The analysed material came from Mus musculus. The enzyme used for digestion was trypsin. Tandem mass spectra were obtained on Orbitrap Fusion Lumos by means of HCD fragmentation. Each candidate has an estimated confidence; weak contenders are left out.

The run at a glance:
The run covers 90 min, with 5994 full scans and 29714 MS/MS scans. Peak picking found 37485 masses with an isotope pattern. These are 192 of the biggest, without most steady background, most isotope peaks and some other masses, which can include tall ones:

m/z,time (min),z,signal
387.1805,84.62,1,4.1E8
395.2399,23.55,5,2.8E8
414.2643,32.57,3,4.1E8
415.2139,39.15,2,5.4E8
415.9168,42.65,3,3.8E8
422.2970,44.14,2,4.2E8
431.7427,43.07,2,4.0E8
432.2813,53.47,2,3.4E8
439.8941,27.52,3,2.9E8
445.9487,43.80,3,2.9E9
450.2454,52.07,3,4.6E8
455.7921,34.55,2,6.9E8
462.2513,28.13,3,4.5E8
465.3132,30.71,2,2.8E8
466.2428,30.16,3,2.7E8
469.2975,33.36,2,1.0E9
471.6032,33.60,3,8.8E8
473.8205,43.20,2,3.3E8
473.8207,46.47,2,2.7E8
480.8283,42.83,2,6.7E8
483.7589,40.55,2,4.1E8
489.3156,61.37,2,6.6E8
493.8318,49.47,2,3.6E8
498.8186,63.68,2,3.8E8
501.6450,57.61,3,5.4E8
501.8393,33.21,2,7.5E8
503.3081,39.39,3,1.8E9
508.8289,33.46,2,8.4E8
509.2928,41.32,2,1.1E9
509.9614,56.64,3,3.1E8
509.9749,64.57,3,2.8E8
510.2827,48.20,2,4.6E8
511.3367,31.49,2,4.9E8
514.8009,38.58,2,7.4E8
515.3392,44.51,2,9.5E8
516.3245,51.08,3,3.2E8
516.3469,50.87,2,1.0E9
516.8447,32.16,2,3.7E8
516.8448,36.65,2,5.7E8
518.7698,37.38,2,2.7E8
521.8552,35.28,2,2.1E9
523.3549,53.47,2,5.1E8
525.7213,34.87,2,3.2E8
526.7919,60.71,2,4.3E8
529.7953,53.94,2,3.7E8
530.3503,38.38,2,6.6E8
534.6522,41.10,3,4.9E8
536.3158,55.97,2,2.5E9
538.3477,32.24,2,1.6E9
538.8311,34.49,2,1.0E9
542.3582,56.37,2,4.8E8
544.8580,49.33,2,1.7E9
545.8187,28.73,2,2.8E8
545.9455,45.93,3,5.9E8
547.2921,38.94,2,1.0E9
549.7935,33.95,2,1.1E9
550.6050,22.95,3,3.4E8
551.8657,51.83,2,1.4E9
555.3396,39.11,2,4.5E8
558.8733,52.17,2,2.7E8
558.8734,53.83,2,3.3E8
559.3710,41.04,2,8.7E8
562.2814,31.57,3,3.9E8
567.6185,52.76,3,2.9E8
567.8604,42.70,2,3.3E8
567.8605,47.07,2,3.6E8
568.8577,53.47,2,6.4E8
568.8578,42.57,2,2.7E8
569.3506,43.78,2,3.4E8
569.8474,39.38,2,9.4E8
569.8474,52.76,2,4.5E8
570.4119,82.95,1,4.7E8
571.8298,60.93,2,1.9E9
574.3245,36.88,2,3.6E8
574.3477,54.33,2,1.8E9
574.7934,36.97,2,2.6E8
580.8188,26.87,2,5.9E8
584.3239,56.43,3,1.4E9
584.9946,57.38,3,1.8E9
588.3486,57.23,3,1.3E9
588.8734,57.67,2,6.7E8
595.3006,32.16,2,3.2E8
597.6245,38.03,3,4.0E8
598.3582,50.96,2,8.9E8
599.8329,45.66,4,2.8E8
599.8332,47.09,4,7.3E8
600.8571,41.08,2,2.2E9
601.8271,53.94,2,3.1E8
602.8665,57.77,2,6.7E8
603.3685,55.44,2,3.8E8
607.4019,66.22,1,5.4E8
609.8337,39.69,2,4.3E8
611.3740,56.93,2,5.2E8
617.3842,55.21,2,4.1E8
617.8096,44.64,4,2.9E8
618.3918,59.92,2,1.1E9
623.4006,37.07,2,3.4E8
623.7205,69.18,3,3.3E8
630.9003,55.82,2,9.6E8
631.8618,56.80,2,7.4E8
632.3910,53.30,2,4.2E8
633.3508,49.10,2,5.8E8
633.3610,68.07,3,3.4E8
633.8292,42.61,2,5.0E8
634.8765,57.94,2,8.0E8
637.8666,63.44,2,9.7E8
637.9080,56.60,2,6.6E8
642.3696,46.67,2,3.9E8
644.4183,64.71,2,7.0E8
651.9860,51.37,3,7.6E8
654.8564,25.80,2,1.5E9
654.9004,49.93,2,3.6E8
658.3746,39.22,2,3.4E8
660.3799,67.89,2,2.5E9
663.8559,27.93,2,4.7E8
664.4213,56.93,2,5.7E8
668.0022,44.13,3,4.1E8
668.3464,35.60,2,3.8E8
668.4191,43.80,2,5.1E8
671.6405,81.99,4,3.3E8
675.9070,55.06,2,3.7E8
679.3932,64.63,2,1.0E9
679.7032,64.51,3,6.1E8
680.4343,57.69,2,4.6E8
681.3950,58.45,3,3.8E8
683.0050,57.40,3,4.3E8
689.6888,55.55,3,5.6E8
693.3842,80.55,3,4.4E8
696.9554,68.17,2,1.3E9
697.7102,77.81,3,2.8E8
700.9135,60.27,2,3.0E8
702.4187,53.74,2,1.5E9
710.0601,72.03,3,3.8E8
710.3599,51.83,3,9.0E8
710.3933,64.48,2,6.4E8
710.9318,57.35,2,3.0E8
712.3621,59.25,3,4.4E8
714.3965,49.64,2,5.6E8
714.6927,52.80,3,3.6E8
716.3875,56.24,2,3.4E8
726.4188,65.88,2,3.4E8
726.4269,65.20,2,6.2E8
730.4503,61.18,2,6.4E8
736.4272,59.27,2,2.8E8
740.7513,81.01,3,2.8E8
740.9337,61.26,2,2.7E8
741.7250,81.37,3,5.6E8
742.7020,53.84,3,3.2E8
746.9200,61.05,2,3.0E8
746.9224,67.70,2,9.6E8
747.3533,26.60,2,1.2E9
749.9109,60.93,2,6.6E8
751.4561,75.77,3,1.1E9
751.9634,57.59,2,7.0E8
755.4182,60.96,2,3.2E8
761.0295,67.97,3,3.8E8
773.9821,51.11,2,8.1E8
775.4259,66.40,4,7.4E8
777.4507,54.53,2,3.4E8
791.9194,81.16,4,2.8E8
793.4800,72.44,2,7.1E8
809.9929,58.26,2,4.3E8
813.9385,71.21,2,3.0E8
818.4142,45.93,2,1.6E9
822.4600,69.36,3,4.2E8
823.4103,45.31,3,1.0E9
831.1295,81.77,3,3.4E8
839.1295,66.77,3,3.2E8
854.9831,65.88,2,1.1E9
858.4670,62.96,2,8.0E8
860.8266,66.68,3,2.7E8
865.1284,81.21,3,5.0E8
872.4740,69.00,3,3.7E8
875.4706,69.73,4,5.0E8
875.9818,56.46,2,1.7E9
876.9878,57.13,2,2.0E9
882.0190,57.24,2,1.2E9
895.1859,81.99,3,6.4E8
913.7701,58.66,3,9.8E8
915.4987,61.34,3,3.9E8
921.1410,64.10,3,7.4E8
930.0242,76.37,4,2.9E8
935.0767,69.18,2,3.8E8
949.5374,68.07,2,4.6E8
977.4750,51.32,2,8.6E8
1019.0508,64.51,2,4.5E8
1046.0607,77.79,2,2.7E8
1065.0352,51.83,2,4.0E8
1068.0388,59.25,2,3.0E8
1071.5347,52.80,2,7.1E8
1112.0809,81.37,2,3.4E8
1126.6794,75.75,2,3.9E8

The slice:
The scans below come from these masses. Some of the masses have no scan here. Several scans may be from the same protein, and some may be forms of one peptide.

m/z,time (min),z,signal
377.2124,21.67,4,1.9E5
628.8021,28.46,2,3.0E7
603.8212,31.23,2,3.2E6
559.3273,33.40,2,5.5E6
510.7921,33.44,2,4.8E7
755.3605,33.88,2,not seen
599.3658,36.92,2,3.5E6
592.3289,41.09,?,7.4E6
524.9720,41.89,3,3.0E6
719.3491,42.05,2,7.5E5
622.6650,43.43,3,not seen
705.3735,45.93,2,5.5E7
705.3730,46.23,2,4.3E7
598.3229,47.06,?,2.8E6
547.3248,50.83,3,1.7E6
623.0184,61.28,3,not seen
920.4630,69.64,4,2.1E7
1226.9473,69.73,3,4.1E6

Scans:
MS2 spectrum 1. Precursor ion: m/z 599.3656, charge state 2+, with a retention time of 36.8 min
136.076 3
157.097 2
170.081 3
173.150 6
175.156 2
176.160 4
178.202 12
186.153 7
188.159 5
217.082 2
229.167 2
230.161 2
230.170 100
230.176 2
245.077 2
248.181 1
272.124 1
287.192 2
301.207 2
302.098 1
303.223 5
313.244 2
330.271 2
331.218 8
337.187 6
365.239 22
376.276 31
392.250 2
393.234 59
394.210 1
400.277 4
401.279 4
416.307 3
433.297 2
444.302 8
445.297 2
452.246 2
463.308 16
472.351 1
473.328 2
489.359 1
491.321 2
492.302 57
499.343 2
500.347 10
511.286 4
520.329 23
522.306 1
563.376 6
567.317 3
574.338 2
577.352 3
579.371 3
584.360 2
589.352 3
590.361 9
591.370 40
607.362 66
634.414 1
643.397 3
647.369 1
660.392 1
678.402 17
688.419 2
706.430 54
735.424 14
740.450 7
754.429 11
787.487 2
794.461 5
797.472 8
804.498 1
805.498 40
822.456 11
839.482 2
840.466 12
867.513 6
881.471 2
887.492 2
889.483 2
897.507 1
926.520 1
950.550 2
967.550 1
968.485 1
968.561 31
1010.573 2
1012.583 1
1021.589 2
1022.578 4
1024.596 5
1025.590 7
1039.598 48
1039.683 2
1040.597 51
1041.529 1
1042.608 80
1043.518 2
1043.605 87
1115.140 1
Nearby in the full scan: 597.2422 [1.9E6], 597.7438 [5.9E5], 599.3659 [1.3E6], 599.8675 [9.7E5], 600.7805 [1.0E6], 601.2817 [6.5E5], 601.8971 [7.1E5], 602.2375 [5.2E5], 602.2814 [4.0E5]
Peak identities: 376.276: y1 | 463.308: y2 | 520.329: y3 | 607.362: y4 | 706.430: y5 | 805.498: y6 | 393.234: b1 | 492.302: b2 | 591.370: b3 | 678.402: b4 | 735.424: b5 | 822.456: b6 | 445.297: y2-18 | 589.352: y4-18 | 688.419: y5-18 | 787.487: y6-18 | 660.392: b4-18 | 365.239: a1 | 563.376: a3 | 794.461: a6 | 590.361: parent-18^2+ | 136.076: imm Y | 230.170: whole tag
Top candidate: [TMT6plex]-YVVSGSK[TMT6plex]
ID confidence: 0.99

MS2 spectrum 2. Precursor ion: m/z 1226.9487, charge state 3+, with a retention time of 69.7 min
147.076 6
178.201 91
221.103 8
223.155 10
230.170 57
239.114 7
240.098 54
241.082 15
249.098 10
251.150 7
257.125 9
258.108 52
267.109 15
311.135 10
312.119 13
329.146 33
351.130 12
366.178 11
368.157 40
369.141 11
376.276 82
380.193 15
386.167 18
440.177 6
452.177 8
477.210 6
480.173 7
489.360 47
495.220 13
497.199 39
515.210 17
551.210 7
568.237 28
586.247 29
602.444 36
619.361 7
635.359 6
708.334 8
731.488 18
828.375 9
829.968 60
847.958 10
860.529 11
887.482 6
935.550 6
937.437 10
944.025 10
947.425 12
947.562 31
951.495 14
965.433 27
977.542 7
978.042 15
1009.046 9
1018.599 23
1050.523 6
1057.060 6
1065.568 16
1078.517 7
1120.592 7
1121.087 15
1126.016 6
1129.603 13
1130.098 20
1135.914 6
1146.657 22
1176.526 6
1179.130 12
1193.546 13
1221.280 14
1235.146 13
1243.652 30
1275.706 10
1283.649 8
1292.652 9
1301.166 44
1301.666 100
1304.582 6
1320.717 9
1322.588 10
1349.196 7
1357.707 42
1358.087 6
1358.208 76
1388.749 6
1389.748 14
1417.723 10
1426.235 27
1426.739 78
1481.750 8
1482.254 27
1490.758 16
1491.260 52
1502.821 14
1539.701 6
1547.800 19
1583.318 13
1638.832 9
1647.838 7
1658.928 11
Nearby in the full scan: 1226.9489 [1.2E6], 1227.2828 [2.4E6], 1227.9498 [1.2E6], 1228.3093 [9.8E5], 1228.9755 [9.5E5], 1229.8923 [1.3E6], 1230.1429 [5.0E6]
Peak identities: 376.276: y1 | 489.360: y2 | 602.444: y3 | 731.488: y4 | 860.529: y5 | 947.562: y6 | 1018.599: y7 | 1146.657: y8 | 1275.706: y9 | 1389.748: y10 | 1502.821: y11 | 1658.928: y12 | 829.968: y12^2+ | 887.482: y13^2+ | 944.025: y14^2+ | 1065.568: y16^2+ | 1129.603: y17^2+ | 1179.130: y18^2+ | 1243.652: y19^2+ | 1301.166: y20^2+ | 1357.707: y21^2+ | 1426.235: y22^2+ | 1490.758: y23^2+ | 258.108: b2 | 386.167: b3 | 515.210: b4 | 586.247: b5 | 828.375: b7 | 965.433: b8 | 1078.517: b9 | 1193.546: b10 | 1322.588: b11 | 1057.060: y16-17^2+ | 1120.592: y17-18^2+ | 1121.087: y17-17^2+ | 1235.146: y19-17^2+ | 1292.652: y20-17^2+ | 1349.196: y21-17^2+ | 1417.723: y22-17^2+ | 1481.750: y23-18^2+ | 1482.254: y23-17^2+ | 1638.832: y26-17^2+ | 240.098: b2-18 | 241.082: b2-17 | 368.157: b3-18 | 369.141: b3-17 | 497.199: b4-18 | 568.237: b5-18 | 947.425: b8-18 | 1176.526: b10-17 | 1304.582: b11-18 | 937.437: a8 | 1050.523: a9 | 1221.280: parent-17^3+ | 223.155: int HI-28 | 239.114: int EH-28 | 249.098: int EH-18 | 251.150: int HI | 257.125: int QQ | 267.109: int EH | 311.135: int QEA-18 | 329.146: int QEA | 366.178: int HID | 380.193: int IEH | 495.220: int EHID | 230.170: whole tag | 1130.098: y17^2+ M+1 | 1301.666: y20^2+ M+1 | 1358.208: y21^2+ M+1 | 1426.739: y22^2+ M+1 | 1491.260: y23^2+ M+1
Top candidate: EQQEAIEHIDEVQNEIDRLNEQASEEILK[TMT6plex]
ID confidence: 0.99

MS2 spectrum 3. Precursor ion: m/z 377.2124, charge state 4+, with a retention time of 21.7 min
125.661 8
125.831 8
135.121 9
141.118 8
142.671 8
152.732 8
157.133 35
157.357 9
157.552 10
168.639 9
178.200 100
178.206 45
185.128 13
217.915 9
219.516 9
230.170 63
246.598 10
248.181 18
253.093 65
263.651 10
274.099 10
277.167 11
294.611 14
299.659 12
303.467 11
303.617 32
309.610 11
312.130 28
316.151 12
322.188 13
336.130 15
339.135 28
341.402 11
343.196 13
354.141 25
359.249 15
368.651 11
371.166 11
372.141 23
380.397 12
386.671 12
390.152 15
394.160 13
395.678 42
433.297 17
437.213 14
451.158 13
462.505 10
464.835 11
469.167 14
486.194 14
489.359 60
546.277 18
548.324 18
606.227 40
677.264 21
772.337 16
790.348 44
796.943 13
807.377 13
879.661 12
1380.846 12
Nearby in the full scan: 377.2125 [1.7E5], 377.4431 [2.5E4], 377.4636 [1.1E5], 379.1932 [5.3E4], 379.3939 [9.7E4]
Peak identities: 489.359: y2 | 185.128: b2 | 322.188: b3 | 437.213: b4 | 790.348: b7 | 395.678: b7^2+ | 359.249: y1-17 | 772.337: b7-18 | 386.671: b7-18^2+ | 157.133: a2 | 336.130: int DHT-18 | 354.141: int DHT | 390.152: int HDH | 469.167: int DHTD | 230.170: whole tag
Top candidate: LAHDHTDQVIK[TMT6plex]
ID confidence: 0.98

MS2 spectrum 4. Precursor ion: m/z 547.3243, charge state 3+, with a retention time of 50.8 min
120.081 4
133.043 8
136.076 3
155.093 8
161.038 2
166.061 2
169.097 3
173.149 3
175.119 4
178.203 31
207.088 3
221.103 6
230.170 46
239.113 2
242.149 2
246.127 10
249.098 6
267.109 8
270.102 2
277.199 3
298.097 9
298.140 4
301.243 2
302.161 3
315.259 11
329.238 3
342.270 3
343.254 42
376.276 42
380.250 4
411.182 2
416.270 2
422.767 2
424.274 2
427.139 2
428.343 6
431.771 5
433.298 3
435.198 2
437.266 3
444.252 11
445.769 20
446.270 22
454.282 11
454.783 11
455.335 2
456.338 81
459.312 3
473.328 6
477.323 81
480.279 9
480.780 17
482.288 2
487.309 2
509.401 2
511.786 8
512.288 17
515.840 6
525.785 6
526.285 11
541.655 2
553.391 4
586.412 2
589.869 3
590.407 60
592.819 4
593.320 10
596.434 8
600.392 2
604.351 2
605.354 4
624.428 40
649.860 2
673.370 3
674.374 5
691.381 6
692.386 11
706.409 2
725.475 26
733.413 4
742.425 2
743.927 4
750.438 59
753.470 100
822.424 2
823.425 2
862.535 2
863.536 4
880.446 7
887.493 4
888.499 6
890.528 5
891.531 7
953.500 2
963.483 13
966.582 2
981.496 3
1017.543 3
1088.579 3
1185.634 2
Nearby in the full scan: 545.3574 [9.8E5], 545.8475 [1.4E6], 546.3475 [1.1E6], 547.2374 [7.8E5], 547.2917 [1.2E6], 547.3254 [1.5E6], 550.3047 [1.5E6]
Peak identities: 376.276: y1 | 477.323: y2 | 590.407: y3 | 750.438: y4 | 887.493: y5 | 444.252: y5^2+ | 592.819: y8^2+ | 343.254: b1 | 456.338: b2 | 553.391: b3 | 624.428: b4 | 753.470: b5 | 890.528: b6 | 445.769: b6^2+ | 525.785: b7^2+ | 459.312: y2-18 | 733.413: y4-17 | 315.259: a1 | 428.343: a2 | 596.434: a4 | 725.475: a5 | 862.535: a6 | 541.655: parent-17^3+ | 169.097: int PA | 239.113: int EH-28 | 249.098: int EH-18 | 267.109: int EH | 270.102: int HC[Carbamidomethyl]-28 | 298.097: int HC[Carbamidomethyl] | 298.140: int PAE | 411.182: int HC[Carbamidomethyl]I | 427.139: int EHC[Carbamidomethyl] | 435.198: int PAEH | 133.043: imm C(cam) | 230.170: whole tag | 446.270: b6^2+ M+1
Top candidate: [TMT6plex]-LLPAEHC[Carbamidomethyl]ITK[TMT6plex]
ID confidence: 0.99

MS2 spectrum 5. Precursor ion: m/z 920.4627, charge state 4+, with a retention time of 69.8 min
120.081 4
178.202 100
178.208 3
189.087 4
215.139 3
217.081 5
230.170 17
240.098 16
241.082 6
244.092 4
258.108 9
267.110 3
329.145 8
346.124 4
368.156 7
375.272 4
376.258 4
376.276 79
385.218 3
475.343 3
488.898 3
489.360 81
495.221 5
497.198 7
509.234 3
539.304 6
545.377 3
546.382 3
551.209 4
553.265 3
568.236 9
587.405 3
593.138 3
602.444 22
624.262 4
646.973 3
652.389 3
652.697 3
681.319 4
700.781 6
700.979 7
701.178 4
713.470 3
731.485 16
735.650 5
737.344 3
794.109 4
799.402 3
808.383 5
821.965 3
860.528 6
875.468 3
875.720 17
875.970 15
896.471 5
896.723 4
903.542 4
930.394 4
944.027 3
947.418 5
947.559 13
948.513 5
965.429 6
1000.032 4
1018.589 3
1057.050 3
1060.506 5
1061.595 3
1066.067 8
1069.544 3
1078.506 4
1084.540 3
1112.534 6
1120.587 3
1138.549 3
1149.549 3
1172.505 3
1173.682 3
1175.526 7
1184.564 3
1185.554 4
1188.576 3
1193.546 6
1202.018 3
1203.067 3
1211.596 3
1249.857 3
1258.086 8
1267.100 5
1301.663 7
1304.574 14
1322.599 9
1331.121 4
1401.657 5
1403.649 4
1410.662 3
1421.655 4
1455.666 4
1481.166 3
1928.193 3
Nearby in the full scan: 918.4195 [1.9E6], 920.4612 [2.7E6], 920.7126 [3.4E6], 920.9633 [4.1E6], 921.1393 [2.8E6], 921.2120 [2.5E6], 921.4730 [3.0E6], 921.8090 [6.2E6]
Same neutral mass as scan 2, in a different charge state and at about the same time. Shared peaks include that scan's y1, y2, y3, y4, y5, y6, y7 and y14^2+.
Peak identities: 376.276: y1 | 489.360: y2 | 602.444: y3 | 731.485: y4 | 860.528: y5 | 947.559: y6 | 1018.589: y7 | 944.027: y14^2+ | 258.108: b2 | 965.429: b8 | 1078.506: b9 | 1193.546: b10 | 1421.655: b12 | 1267.100: b21^2+ | 1331.121: b22^2+ | 713.470: y4-18 | 1000.032: y15-17^2+ | 1057.050: y16-17^2+ | 1120.587: y17-18^2+ | 240.098: b2-18 | 241.082: b2-17 | 368.156: b3-18 | 497.198: b4-18 | 568.236: b5-18 | 681.319: b6-18 | 947.418: b8-18 | 1060.506: b9-18 | 1175.526: b10-18 | 1304.574: b11-18 | 1403.649: b12-18 | 1258.086: b21-18^2+ | 189.087: int SE-28 | 217.081: int SE | 244.092: int NE | 267.110: int EH | 329.145: int QEA | 346.124: int SEE | 385.218: int IDR | 495.221: int EHID | 230.170: whole tag
Top candidate: EQQEAIEHIDEVQNEIDRLNEQASEEILK[TMT6plex]
ID confidence: 0.99

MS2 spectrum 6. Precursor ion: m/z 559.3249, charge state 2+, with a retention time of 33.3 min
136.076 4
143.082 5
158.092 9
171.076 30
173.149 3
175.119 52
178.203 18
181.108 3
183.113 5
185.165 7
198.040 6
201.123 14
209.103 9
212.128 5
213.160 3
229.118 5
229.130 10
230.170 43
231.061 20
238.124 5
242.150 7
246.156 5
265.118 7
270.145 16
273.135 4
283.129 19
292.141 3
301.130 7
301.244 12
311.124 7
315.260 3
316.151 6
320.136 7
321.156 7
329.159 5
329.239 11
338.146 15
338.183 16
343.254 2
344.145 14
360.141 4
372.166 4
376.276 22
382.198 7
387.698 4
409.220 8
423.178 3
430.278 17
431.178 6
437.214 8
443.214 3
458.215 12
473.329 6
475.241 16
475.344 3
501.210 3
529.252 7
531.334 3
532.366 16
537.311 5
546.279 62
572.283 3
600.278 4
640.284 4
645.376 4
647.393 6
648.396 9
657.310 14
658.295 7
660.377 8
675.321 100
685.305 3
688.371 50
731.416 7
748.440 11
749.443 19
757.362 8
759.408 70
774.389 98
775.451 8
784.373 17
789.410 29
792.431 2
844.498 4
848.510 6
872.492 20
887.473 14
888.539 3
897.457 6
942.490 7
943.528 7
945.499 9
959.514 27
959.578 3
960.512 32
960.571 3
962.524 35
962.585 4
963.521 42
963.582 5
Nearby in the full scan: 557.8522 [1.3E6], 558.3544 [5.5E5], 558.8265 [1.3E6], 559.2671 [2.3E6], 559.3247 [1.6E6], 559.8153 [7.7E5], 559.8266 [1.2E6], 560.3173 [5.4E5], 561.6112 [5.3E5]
Peak identities: 175.119: y1 | 246.156: y2 | 789.410: y7 | 329.239: b1 | 688.371: b4 | 759.408: b5 | 872.492: b6 | 943.528: b7 | 158.092: y1-17 | 229.130: y2-17 | 301.244: a1 | 531.334: a3 | 660.377: a4 | 731.416: a5 | 844.498: a6 | 360.141: int TEE | 431.178: int TEEA | 443.214: int EEAI | 230.170: whole tag
Top candidate: [TMT6plex]-VTEEAIAR
ID confidence: 0.98

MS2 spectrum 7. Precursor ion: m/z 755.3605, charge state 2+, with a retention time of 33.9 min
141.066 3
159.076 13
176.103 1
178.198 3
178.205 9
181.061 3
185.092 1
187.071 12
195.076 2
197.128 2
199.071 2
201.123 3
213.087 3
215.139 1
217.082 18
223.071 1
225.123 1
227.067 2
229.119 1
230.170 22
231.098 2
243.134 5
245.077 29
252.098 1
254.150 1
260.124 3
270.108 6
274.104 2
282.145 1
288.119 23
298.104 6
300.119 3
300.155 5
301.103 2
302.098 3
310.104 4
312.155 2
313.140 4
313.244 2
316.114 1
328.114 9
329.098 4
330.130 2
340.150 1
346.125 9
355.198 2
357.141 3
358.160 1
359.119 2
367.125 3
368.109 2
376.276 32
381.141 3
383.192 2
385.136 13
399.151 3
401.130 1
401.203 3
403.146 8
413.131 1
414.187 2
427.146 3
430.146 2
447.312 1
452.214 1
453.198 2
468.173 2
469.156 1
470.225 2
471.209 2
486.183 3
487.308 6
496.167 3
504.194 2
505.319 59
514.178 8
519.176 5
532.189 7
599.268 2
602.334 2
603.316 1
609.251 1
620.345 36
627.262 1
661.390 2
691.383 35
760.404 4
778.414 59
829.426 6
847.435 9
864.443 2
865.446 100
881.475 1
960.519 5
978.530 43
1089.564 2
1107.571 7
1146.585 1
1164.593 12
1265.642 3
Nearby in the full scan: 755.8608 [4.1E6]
Peak identities: 376.276: y1 | 505.319: y2 | 620.345: y3 | 691.383: y4 | 778.414: y5 | 865.446: y6 | 978.530: y7 | 1107.571: y8 | 1164.593: y9 | 1265.642: y10 | 245.077: b2 | 346.125: b3 | 403.146: b4 | 532.189: b5 | 487.308: y2-18 | 602.334: y3-18 | 603.316: y3-17 | 760.404: y5-18 | 847.435: y6-18 | 960.519: y7-18 | 1089.564: y8-18 | 1146.585: y9-18 | 227.067: b2-18 | 328.114: b3-18 | 385.136: b4-18 | 514.178: b5-18 | 627.262: b6-18 | 217.082: a2 | 504.194: a5 | 141.066: int TG-18 | 159.076: int TG | 187.071: int GE | 201.123: int LS | 213.087: int ET-18 | 215.139: int EL-28 | 225.123: int EL-18 | 231.098: int ET | 243.134: int EL | 270.108: int ETG-18 | 274.104: int SAD | 282.145: int GEL-18 | 288.119: int ETG | 298.104: int ADE-18 | 300.155: int GEL | 316.114: int ADE | 401.203: int TGEL | 230.170: whole tag
Top candidate: DETGELSSADEK[TMT6plex]
ID confidence: 0.99

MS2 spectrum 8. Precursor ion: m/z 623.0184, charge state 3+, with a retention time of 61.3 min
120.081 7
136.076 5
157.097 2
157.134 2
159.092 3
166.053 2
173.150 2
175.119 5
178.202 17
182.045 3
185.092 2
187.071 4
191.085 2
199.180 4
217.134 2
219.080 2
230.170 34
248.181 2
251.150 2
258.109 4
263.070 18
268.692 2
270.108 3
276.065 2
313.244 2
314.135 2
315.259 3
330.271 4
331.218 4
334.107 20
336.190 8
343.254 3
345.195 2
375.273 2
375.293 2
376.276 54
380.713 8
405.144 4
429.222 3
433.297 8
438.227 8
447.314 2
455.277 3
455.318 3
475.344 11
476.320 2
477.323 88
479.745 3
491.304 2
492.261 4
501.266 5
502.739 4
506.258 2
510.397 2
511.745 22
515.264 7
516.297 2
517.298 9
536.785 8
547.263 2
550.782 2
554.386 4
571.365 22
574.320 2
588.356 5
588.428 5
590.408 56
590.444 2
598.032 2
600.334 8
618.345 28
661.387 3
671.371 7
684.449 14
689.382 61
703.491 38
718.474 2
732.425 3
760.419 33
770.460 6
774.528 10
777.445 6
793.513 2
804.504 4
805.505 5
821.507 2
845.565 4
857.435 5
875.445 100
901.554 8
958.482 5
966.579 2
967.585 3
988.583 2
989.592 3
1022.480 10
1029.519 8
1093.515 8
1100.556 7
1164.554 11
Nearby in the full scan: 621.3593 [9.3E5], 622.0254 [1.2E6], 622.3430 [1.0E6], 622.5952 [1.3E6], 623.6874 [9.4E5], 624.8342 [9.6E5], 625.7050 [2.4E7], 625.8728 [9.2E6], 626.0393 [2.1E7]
Peak identities: 376.276: y1 | 477.323: y2 | 590.408: y3 | 703.491: y4 | 774.528: y5 | 845.565: y6 | 331.218: b1 | 517.298: b2 | 618.345: b3 | 689.382: b4 | 760.419: b5 | 875.445: b6 | 1022.480: b7 | 1093.515: b8 | 1164.554: b9 | 600.334: b3-18 | 671.371: b4-18 | 857.435: b6-18 | 958.482: b7-64 | 1029.519: b8-64 | 1100.556: b9-64 | 661.387: a4 | 732.425: a5 | 187.071: int AD | 191.085: int M[Oxidation]A-28 | 219.080: int M[Oxidation]A | 258.109: int AAD | 263.070: int DM[Oxidation] | 334.107: int ADM[Oxidation] | 405.144: int AADM[Oxidation] | 159.092: imm W | 230.170: whole tag
Top candidate: [TMT6plex]-TWTAADM[Oxidation]AALITK[TMT6plex]
ID confidence: 0.99

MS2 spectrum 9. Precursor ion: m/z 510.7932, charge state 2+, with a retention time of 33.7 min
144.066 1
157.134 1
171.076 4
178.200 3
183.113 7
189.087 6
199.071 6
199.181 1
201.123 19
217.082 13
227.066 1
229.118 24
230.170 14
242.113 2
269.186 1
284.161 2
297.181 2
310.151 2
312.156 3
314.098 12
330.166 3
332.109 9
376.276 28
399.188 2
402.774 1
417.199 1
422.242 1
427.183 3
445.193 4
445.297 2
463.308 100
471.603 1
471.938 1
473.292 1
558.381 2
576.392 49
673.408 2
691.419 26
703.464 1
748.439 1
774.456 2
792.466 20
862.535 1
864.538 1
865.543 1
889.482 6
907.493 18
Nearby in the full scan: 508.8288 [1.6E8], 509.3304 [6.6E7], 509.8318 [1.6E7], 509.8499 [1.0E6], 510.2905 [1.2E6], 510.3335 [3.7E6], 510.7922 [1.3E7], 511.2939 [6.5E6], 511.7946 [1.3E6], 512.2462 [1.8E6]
Peak identities: 376.276: y1 | 463.308: y2 | 576.392: y3 | 691.419: y4 | 792.466: y5 | 907.493: y6 | 229.118: b2 | 330.166: b3 | 445.193: b4 | 445.297: y2-18 | 558.381: y3-18 | 673.408: y4-18 | 774.456: y5-18 | 889.482: y6-18 | 312.156: b3-18 | 427.183: b4-18 | 201.123: a2 | 417.199: a4 | 189.087: int DT-28 | 199.071: int DT-18 | 217.082: int DT | 314.098: int DTD-18 | 332.109: int DTD | 230.170: whole tag
Top candidate: IDTDLSK[TMT6plex]
ID confidence: 0.99

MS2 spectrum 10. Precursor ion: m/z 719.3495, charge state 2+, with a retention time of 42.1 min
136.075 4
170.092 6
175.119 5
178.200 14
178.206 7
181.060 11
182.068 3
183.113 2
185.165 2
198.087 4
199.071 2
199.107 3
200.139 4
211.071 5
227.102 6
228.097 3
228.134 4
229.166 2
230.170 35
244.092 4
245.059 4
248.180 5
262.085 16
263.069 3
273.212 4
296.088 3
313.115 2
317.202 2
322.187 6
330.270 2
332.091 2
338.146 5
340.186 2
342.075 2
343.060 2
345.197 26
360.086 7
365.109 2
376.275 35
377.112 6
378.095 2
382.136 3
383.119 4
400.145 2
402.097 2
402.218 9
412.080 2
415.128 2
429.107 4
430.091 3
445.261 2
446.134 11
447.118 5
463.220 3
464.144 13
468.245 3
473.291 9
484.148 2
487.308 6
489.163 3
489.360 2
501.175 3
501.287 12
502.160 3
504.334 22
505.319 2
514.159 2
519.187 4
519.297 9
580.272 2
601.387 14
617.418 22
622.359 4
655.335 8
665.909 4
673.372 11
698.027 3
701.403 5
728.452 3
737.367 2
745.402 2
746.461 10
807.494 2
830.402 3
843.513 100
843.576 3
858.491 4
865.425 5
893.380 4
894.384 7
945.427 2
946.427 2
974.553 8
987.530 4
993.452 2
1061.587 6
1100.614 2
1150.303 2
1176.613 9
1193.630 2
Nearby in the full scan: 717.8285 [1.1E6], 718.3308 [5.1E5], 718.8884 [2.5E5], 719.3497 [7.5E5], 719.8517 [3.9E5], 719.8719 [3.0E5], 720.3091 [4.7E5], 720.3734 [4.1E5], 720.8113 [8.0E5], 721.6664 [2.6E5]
Peak identities: 376.275: y1 | 504.334: y2 | 617.418: y3 | 746.461: y4 | 843.513: y5 | 974.553: y6 | 1061.587: y7 | 1176.613: y8 | 262.085: b2 | 377.112: b3 | 464.144: b4 | 487.308: y2-17 | 728.452: y4-18 | 198.087: b2-64 | 245.059: b2-17 | 313.115: b3-64 | 360.086: b3-17 | 400.145: b4-64 | 446.134: b4-18 | 447.118: b4-17 | 199.107: int PE-28 | 227.102: int PE | 263.069: int M[Oxidation]D | 340.186: int PEL | 468.245: int PELQ | 230.170: whole tag
Top candidate: NM[Oxidation]DSMPELQK[TMT6plex]
ID confidence: 0.99

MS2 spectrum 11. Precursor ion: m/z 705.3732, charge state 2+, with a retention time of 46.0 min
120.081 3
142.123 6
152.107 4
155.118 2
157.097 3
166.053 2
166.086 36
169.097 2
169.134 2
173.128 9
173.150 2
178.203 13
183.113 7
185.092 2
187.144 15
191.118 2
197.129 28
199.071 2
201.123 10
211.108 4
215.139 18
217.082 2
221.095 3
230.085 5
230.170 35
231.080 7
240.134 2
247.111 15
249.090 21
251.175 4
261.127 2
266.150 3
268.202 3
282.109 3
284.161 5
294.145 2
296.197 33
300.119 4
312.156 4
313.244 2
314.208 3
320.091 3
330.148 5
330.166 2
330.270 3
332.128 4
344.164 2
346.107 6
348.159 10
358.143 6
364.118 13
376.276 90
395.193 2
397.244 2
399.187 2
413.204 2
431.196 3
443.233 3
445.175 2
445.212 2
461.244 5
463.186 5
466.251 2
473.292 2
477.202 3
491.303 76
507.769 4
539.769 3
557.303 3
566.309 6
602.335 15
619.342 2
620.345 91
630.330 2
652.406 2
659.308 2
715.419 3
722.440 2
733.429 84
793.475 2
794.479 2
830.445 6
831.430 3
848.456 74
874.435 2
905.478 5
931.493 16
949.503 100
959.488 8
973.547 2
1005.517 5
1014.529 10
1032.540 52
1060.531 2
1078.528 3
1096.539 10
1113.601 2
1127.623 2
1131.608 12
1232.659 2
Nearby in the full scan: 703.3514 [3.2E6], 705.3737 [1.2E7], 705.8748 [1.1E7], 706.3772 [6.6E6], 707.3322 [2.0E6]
Peak identities: 376.276: y1 | 491.303: y2 | 620.345: y3 | 733.429: y4 | 848.456: y5 | 949.503: y6 | 1096.539: y7 | 215.139: b2 | 314.208: b3 | 461.244: b4 | 473.292: y2-18 | 602.335: y3-18 | 715.419: y4-18 | 830.445: y5-18 | 831.430: y5-17 | 931.493: y6-18 | 466.251: y6-18^2+ | 1032.540: y7-64 | 1078.528: y7-18 | 539.769: y7-18^2+ | 1131.608: y8-64 | 1232.659: y9-64 | 197.129: b2-18 | 296.197: b3-18 | 397.244: b4-64 | 443.233: b4-18 | 659.308: b6-18 | 187.144: a2 | 173.128: int TV-28 | 183.113: int TV-18 | 199.071: int TD-18 | 201.123: int TV | 217.082: int TD | 221.095: int M[Oxidation]T-28 | 231.080: int M[Oxidation]T-18 | 247.111: int VM[Oxidation] | 249.090: int M[Oxidation]T | 312.156: int TDL-18 | 330.148: int TVM[Oxidation]-18 | 330.166: int TDL | 346.107: int M[Oxidation]TD-18 | 348.159: int TVM[Oxidation] | 364.118: int M[Oxidation]TD | 463.186: int VM[Oxidation]TD | 477.202: int M[Oxidation]TDL | 230.170: whole tag
Top candidate: LTVM[Oxidation]TDLEDK[TMT6plex]
ID confidence: 0.99

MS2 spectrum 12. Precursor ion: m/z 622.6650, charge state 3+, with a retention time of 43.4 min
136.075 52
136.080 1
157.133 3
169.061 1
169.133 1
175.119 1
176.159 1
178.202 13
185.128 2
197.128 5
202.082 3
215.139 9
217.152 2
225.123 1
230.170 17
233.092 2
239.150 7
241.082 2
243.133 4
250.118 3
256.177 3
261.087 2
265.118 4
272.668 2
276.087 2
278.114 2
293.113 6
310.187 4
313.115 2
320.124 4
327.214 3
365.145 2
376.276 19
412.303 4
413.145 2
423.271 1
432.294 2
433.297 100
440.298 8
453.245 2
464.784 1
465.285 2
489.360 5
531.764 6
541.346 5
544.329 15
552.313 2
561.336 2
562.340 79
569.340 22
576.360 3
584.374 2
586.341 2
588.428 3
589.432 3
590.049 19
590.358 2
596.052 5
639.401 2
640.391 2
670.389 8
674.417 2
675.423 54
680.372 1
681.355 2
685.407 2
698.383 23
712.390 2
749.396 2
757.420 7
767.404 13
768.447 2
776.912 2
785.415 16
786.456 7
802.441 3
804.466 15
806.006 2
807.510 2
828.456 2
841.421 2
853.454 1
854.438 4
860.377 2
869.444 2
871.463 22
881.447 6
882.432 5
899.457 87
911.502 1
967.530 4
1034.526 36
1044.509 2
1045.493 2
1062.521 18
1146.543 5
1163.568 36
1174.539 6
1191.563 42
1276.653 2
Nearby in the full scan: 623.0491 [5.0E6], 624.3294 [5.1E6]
Peak identities: 376.276: y1 | 433.297: y2 | 217.152: y2^2+ | 562.340: y3 | 675.423: y4 | 804.466: y5 | 967.530: y6 | 256.177: b2 | 327.214: b3 | 440.298: b4 | 569.340: b5 | 698.383: b6 | 785.415: b7 | 899.457: b8 | 1062.521: b9 | 531.764: b9^2+ | 1191.563: b10 | 544.329: y3-18 | 272.668: y3-18^2+ | 786.456: y5-18 | 239.150: b2-17 | 310.187: b3-17 | 423.271: b4-17 | 552.313: b5-17 | 680.372: b6-18 | 681.355: b6-17 | 767.404: b7-18 | 881.447: b8-18 | 882.432: b8-17 | 1044.509: b9-18 | 1045.493: b9-17 | 1174.539: b10-17 | 412.303: a4 | 541.346: a5 | 670.389: a6 | 757.420: a7 | 871.463: a8 | 1034.526: a9 | 1163.568: a10 | 157.133: int AL-28 | 185.128: int AL | 202.082: int SN | 215.139: int LE-28 | 225.123: int LE-18 | 243.133: int LE | 250.118: int NY-28 | 265.118: int YE-28 | 278.114: int NY | 293.113: int YE | 365.145: int SNY | 136.075: imm Y | 230.170: whole tag
Top candidate: VRALEESNYELEGK[TMT6plex]
ID confidence: 0.99

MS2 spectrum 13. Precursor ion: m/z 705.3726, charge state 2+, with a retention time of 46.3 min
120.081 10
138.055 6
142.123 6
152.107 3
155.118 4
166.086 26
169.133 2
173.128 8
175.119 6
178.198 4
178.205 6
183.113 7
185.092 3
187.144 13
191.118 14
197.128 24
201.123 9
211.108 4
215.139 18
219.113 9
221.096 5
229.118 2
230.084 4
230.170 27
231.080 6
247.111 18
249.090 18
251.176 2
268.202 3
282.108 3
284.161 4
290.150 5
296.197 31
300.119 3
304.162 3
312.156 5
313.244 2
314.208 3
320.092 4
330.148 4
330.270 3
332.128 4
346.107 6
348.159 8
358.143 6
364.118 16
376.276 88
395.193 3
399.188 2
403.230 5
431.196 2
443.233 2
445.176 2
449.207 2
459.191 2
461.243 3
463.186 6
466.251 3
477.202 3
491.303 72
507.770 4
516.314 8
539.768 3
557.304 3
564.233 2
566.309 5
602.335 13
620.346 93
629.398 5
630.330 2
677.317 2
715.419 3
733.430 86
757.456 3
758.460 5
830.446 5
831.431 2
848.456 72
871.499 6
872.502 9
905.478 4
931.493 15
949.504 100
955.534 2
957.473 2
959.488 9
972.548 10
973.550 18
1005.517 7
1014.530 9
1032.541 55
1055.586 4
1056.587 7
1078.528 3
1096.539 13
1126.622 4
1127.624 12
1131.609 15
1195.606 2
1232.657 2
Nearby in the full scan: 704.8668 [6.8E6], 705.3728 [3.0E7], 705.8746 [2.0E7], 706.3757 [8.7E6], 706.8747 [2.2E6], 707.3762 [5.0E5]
Same precursor as scan 11 and at about the same time. The peaks in common include scan 11's b4, y1, y2, y3, y4, y5, y6 and y7.
Peak identities: 376.276: y1 | 491.303: y2 | 620.346: y3 | 733.430: y4 | 848.456: y5 | 949.504: y6 | 1096.539: y7 | 1195.606: y8 | 215.139: b2 | 314.208: b3 | 461.243: b4 | 677.317: b6 | 602.335: y3-18 | 715.419: y4-18 | 830.446: y5-18 | 831.431: y5-17 | 931.493: y6-18 | 466.251: y6-18^2+ | 1032.541: y7-64 | 1078.528: y7-18 | 539.768: y7-18^2+ | 1131.609: y8-64 | 1232.657: y9-64 | 197.128: b2-18 | 296.197: b3-18 | 443.233: b4-18 | 187.144: a2 | 173.128: int TV-28 | 183.113: int TV-18 | 201.123: int TV | 221.096: int M[Oxidation]T-28 | 229.118: int DL | 231.080: int M[Oxidation]T-18 | 247.111: int VM[Oxidation] | 249.090: int M[Oxidation]T | 330.148: int TVM[Oxidation]-18 | 346.107: int M[Oxidation]TD-18 | 348.159: int TVM[Oxidation] | 364.118: int M[Oxidation]TD | 449.207: int TVM[Oxidation]T | 463.186: int VM[Oxidation]TD | 477.202: int M[Oxidation]TDL | 230.170: whole tag
Top candidate: LTVM[Oxidation]TDLEDK[TMT6plex]
ID confidence: 0.99

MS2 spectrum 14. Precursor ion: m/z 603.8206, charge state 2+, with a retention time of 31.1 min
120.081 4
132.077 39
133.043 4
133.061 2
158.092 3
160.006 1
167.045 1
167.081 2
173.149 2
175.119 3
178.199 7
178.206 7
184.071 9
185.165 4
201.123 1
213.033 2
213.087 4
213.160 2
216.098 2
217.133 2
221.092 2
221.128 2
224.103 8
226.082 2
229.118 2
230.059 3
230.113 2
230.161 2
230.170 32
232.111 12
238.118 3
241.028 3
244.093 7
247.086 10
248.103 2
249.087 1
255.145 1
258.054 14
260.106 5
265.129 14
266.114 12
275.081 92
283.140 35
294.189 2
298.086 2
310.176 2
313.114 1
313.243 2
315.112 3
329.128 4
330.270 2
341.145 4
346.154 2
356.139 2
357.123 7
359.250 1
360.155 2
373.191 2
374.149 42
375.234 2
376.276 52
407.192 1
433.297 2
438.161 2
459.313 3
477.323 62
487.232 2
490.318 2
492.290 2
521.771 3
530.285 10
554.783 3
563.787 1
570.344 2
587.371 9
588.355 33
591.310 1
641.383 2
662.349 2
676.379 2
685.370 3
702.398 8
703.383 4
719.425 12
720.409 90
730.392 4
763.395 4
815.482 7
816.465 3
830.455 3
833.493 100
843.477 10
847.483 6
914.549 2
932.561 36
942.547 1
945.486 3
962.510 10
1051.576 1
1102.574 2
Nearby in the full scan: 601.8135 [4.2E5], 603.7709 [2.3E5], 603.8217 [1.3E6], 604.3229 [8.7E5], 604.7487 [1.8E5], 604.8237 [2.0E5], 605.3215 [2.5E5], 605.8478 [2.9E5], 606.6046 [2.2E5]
Peak identities: 376.276: y1 | 477.323: y2 | 720.409: y4 | 833.493: y5 | 932.561: y6 | 275.081: b2 | 374.149: b3 | 487.232: b4 | 359.250: y1-17 | 459.313: y2-18 | 587.371: y3-18 | 588.355: y3-17 | 702.398: y4-18 | 703.383: y4-17 | 815.482: y5-18 | 816.465: y5-17 | 914.549: y6-18 | 258.054: b2-17 | 356.139: b3-18 | 357.123: b3-17 | 247.086: a2 | 346.154: a3 | 185.165: int VL-28 | 201.123: int LD-28 | 213.160: int VL | 216.098: int DQ-28 | 229.118: int LD | 230.113: int QT | 232.111: int C[Carbamidomethyl]V-28 | 244.093: int DQ | 260.106: int C[Carbamidomethyl]V | 373.191: int C[Carbamidomethyl]VL | 133.043: imm C(cam) | 230.170: whole tag
Top candidate: NC[Carbamidomethyl]VLDQTK[TMT6plex]
ID confidence: 0.99

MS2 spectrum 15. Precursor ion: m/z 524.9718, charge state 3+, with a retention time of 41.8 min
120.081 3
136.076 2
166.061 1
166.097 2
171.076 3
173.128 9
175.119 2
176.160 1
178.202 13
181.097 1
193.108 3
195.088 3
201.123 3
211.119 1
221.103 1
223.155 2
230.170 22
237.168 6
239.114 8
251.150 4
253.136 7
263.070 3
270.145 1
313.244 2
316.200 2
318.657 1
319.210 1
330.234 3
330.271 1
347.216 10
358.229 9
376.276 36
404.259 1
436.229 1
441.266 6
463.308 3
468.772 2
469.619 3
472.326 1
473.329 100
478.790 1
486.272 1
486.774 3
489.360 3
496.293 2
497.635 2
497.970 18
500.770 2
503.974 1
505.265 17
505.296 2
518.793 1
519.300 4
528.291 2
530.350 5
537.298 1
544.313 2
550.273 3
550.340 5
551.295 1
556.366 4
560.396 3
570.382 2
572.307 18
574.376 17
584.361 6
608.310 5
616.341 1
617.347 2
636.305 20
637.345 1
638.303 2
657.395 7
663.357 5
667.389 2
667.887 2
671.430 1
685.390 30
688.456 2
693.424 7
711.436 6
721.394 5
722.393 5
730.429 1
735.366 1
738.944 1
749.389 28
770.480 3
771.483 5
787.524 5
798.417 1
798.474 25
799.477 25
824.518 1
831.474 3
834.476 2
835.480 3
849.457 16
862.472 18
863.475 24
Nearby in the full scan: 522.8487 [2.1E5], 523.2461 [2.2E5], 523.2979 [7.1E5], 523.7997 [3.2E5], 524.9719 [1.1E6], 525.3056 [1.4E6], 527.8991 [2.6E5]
Peak identities: 376.276: y1 | 473.329: y2 | 237.168: y2^2+ | 574.376: y3 | 711.436: y4 | 824.518: y5 | 358.229: b1 | 505.265: b2 | 636.305: b3 | 749.389: b4 | 862.472: b5 | 556.366: y3-18 | 693.424: y4-18 | 347.216: y4-18^2+ | 441.266: b2-64 | 572.307: b3-64 | 685.390: b4-64 | 798.474: b5-64 | 330.234: a1 | 608.310: a3 | 721.394: a4 | 834.476: a5 | 519.300: parent-17^3+ | 211.119: int HT-28 | 221.103: int HT-18 | 223.155: int IH-28 | 239.114: int HT | 251.150: int IH | 230.170: whole tag | 799.477: b5-64 M+1
Top candidate: [TMT6plex]-QM[Oxidation]MLIHTPK[TMT6plex]
ID confidence: 0.99

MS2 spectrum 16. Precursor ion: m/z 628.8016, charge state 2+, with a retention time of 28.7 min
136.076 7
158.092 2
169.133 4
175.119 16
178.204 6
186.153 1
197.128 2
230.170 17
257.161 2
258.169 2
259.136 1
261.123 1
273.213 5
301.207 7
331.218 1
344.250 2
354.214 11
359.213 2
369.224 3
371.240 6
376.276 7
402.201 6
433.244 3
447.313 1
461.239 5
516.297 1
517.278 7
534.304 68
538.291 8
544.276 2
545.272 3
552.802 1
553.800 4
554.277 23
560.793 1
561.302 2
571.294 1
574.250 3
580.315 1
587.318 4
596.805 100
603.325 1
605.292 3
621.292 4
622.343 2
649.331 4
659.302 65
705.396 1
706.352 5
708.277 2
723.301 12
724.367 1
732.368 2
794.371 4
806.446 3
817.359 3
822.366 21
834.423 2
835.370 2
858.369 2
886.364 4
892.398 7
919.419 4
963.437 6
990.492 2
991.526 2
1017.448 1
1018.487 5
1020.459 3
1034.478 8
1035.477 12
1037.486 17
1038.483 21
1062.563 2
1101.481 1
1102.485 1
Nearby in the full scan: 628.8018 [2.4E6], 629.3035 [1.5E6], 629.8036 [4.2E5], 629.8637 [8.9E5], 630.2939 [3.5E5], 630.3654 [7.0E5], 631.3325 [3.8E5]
Peak identities: 175.119: y1 | 371.240: y3 | 534.304: y4 | 649.331: y5 | 301.207: b1 | 461.239: b2 | 723.301: b4 | 886.364: b5 | 158.092: y1-17 | 257.161: y2-17 | 354.214: y3-17 | 516.297: y4-18 | 517.278: y4-17 | 732.368: y6-64 | 892.398: y7-64 | 544.276: b3-64 | 659.302: b4-64 | 822.366: b5-64 | 919.419: b6-64 | 1018.487: b7-64 | 273.213: a1 | 433.244: a2 | 858.369: a5 | 596.805: parent-64^2+ | 136.076: imm Y | 230.170: whole tag
Top candidate: [TMT6plex]-AC[Carbamidomethyl]M[Oxidation]DYPVR
ID confidence: 0.99

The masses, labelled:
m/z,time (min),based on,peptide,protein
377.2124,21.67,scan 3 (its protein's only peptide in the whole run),LAHDHTDQVIK[TMT6plex],Cyp4a12a (or a close relative) (rests on one peptide)
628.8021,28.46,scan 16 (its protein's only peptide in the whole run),[TMT6plex]-AC[Carbamidomethyl]M[Oxidation]DYPVR,Pttg1ip (rests on one peptide)
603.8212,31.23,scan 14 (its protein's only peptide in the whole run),NC[Carbamidomethyl]VLDQTK[TMT6plex],Itga2b (rests on one peptide)
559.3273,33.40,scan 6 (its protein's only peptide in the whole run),[TMT6plex]-VTEEAIAR,Nrbp2 (rests on one peptide)
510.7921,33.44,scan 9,IDTDLSK[TMT6plex],Sdhb
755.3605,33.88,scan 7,DETGELSSADEK[TMT6plex],Upf1
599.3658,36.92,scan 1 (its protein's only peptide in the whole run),[TMT6plex]-YVVSGSK[TMT6plex],Pak1ip1 (rests on one peptide)
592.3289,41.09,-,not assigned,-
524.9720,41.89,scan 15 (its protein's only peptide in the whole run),[TMT6plex]-QM[Oxidation]MLIHTPK[TMT6plex],Mtatp6 (rests on one peptide)
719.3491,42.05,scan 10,NM[Oxidation]DSMPELQK[TMT6plex],Upf1
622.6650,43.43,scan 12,VRALEESNYELEGK[TMT6plex],"KRT10 of Homo sapiens (or a close relative), a contaminant"
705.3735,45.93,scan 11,LTVM[Oxidation]TDLEDK[TMT6plex],Lman2
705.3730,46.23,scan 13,LTVM[Oxidation]TDLEDK[TMT6plex],Lman2
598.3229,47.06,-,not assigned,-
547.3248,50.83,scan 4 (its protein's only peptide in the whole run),[TMT6plex]-LLPAEHC[Carbamidomethyl]ITK[TMT6plex],Zmiz1 (or a close relative) (rests on one peptide)
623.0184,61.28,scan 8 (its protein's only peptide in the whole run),[TMT6plex]-TWTAADM[Oxidation]AALITK[TMT6plex],H2-K1 (or a close relative) (rests on one peptide)
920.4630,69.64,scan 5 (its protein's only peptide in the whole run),EQQEAIEHIDEVQNEIDRLNEQASEEILK[TMT6plex],Set (rests on one peptide)
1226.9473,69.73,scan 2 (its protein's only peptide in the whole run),EQQEAIEHIDEVQNEIDRLNEQASEEILK[TMT6plex],Set (rests on one peptide)

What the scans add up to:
- Scans 7 and 10: 2 peptides of Regulator of nonsense transcripts 1 (Upf1, Q9EPU0). These scans cover residues 573-582 and 588-599 of its 1124 residues.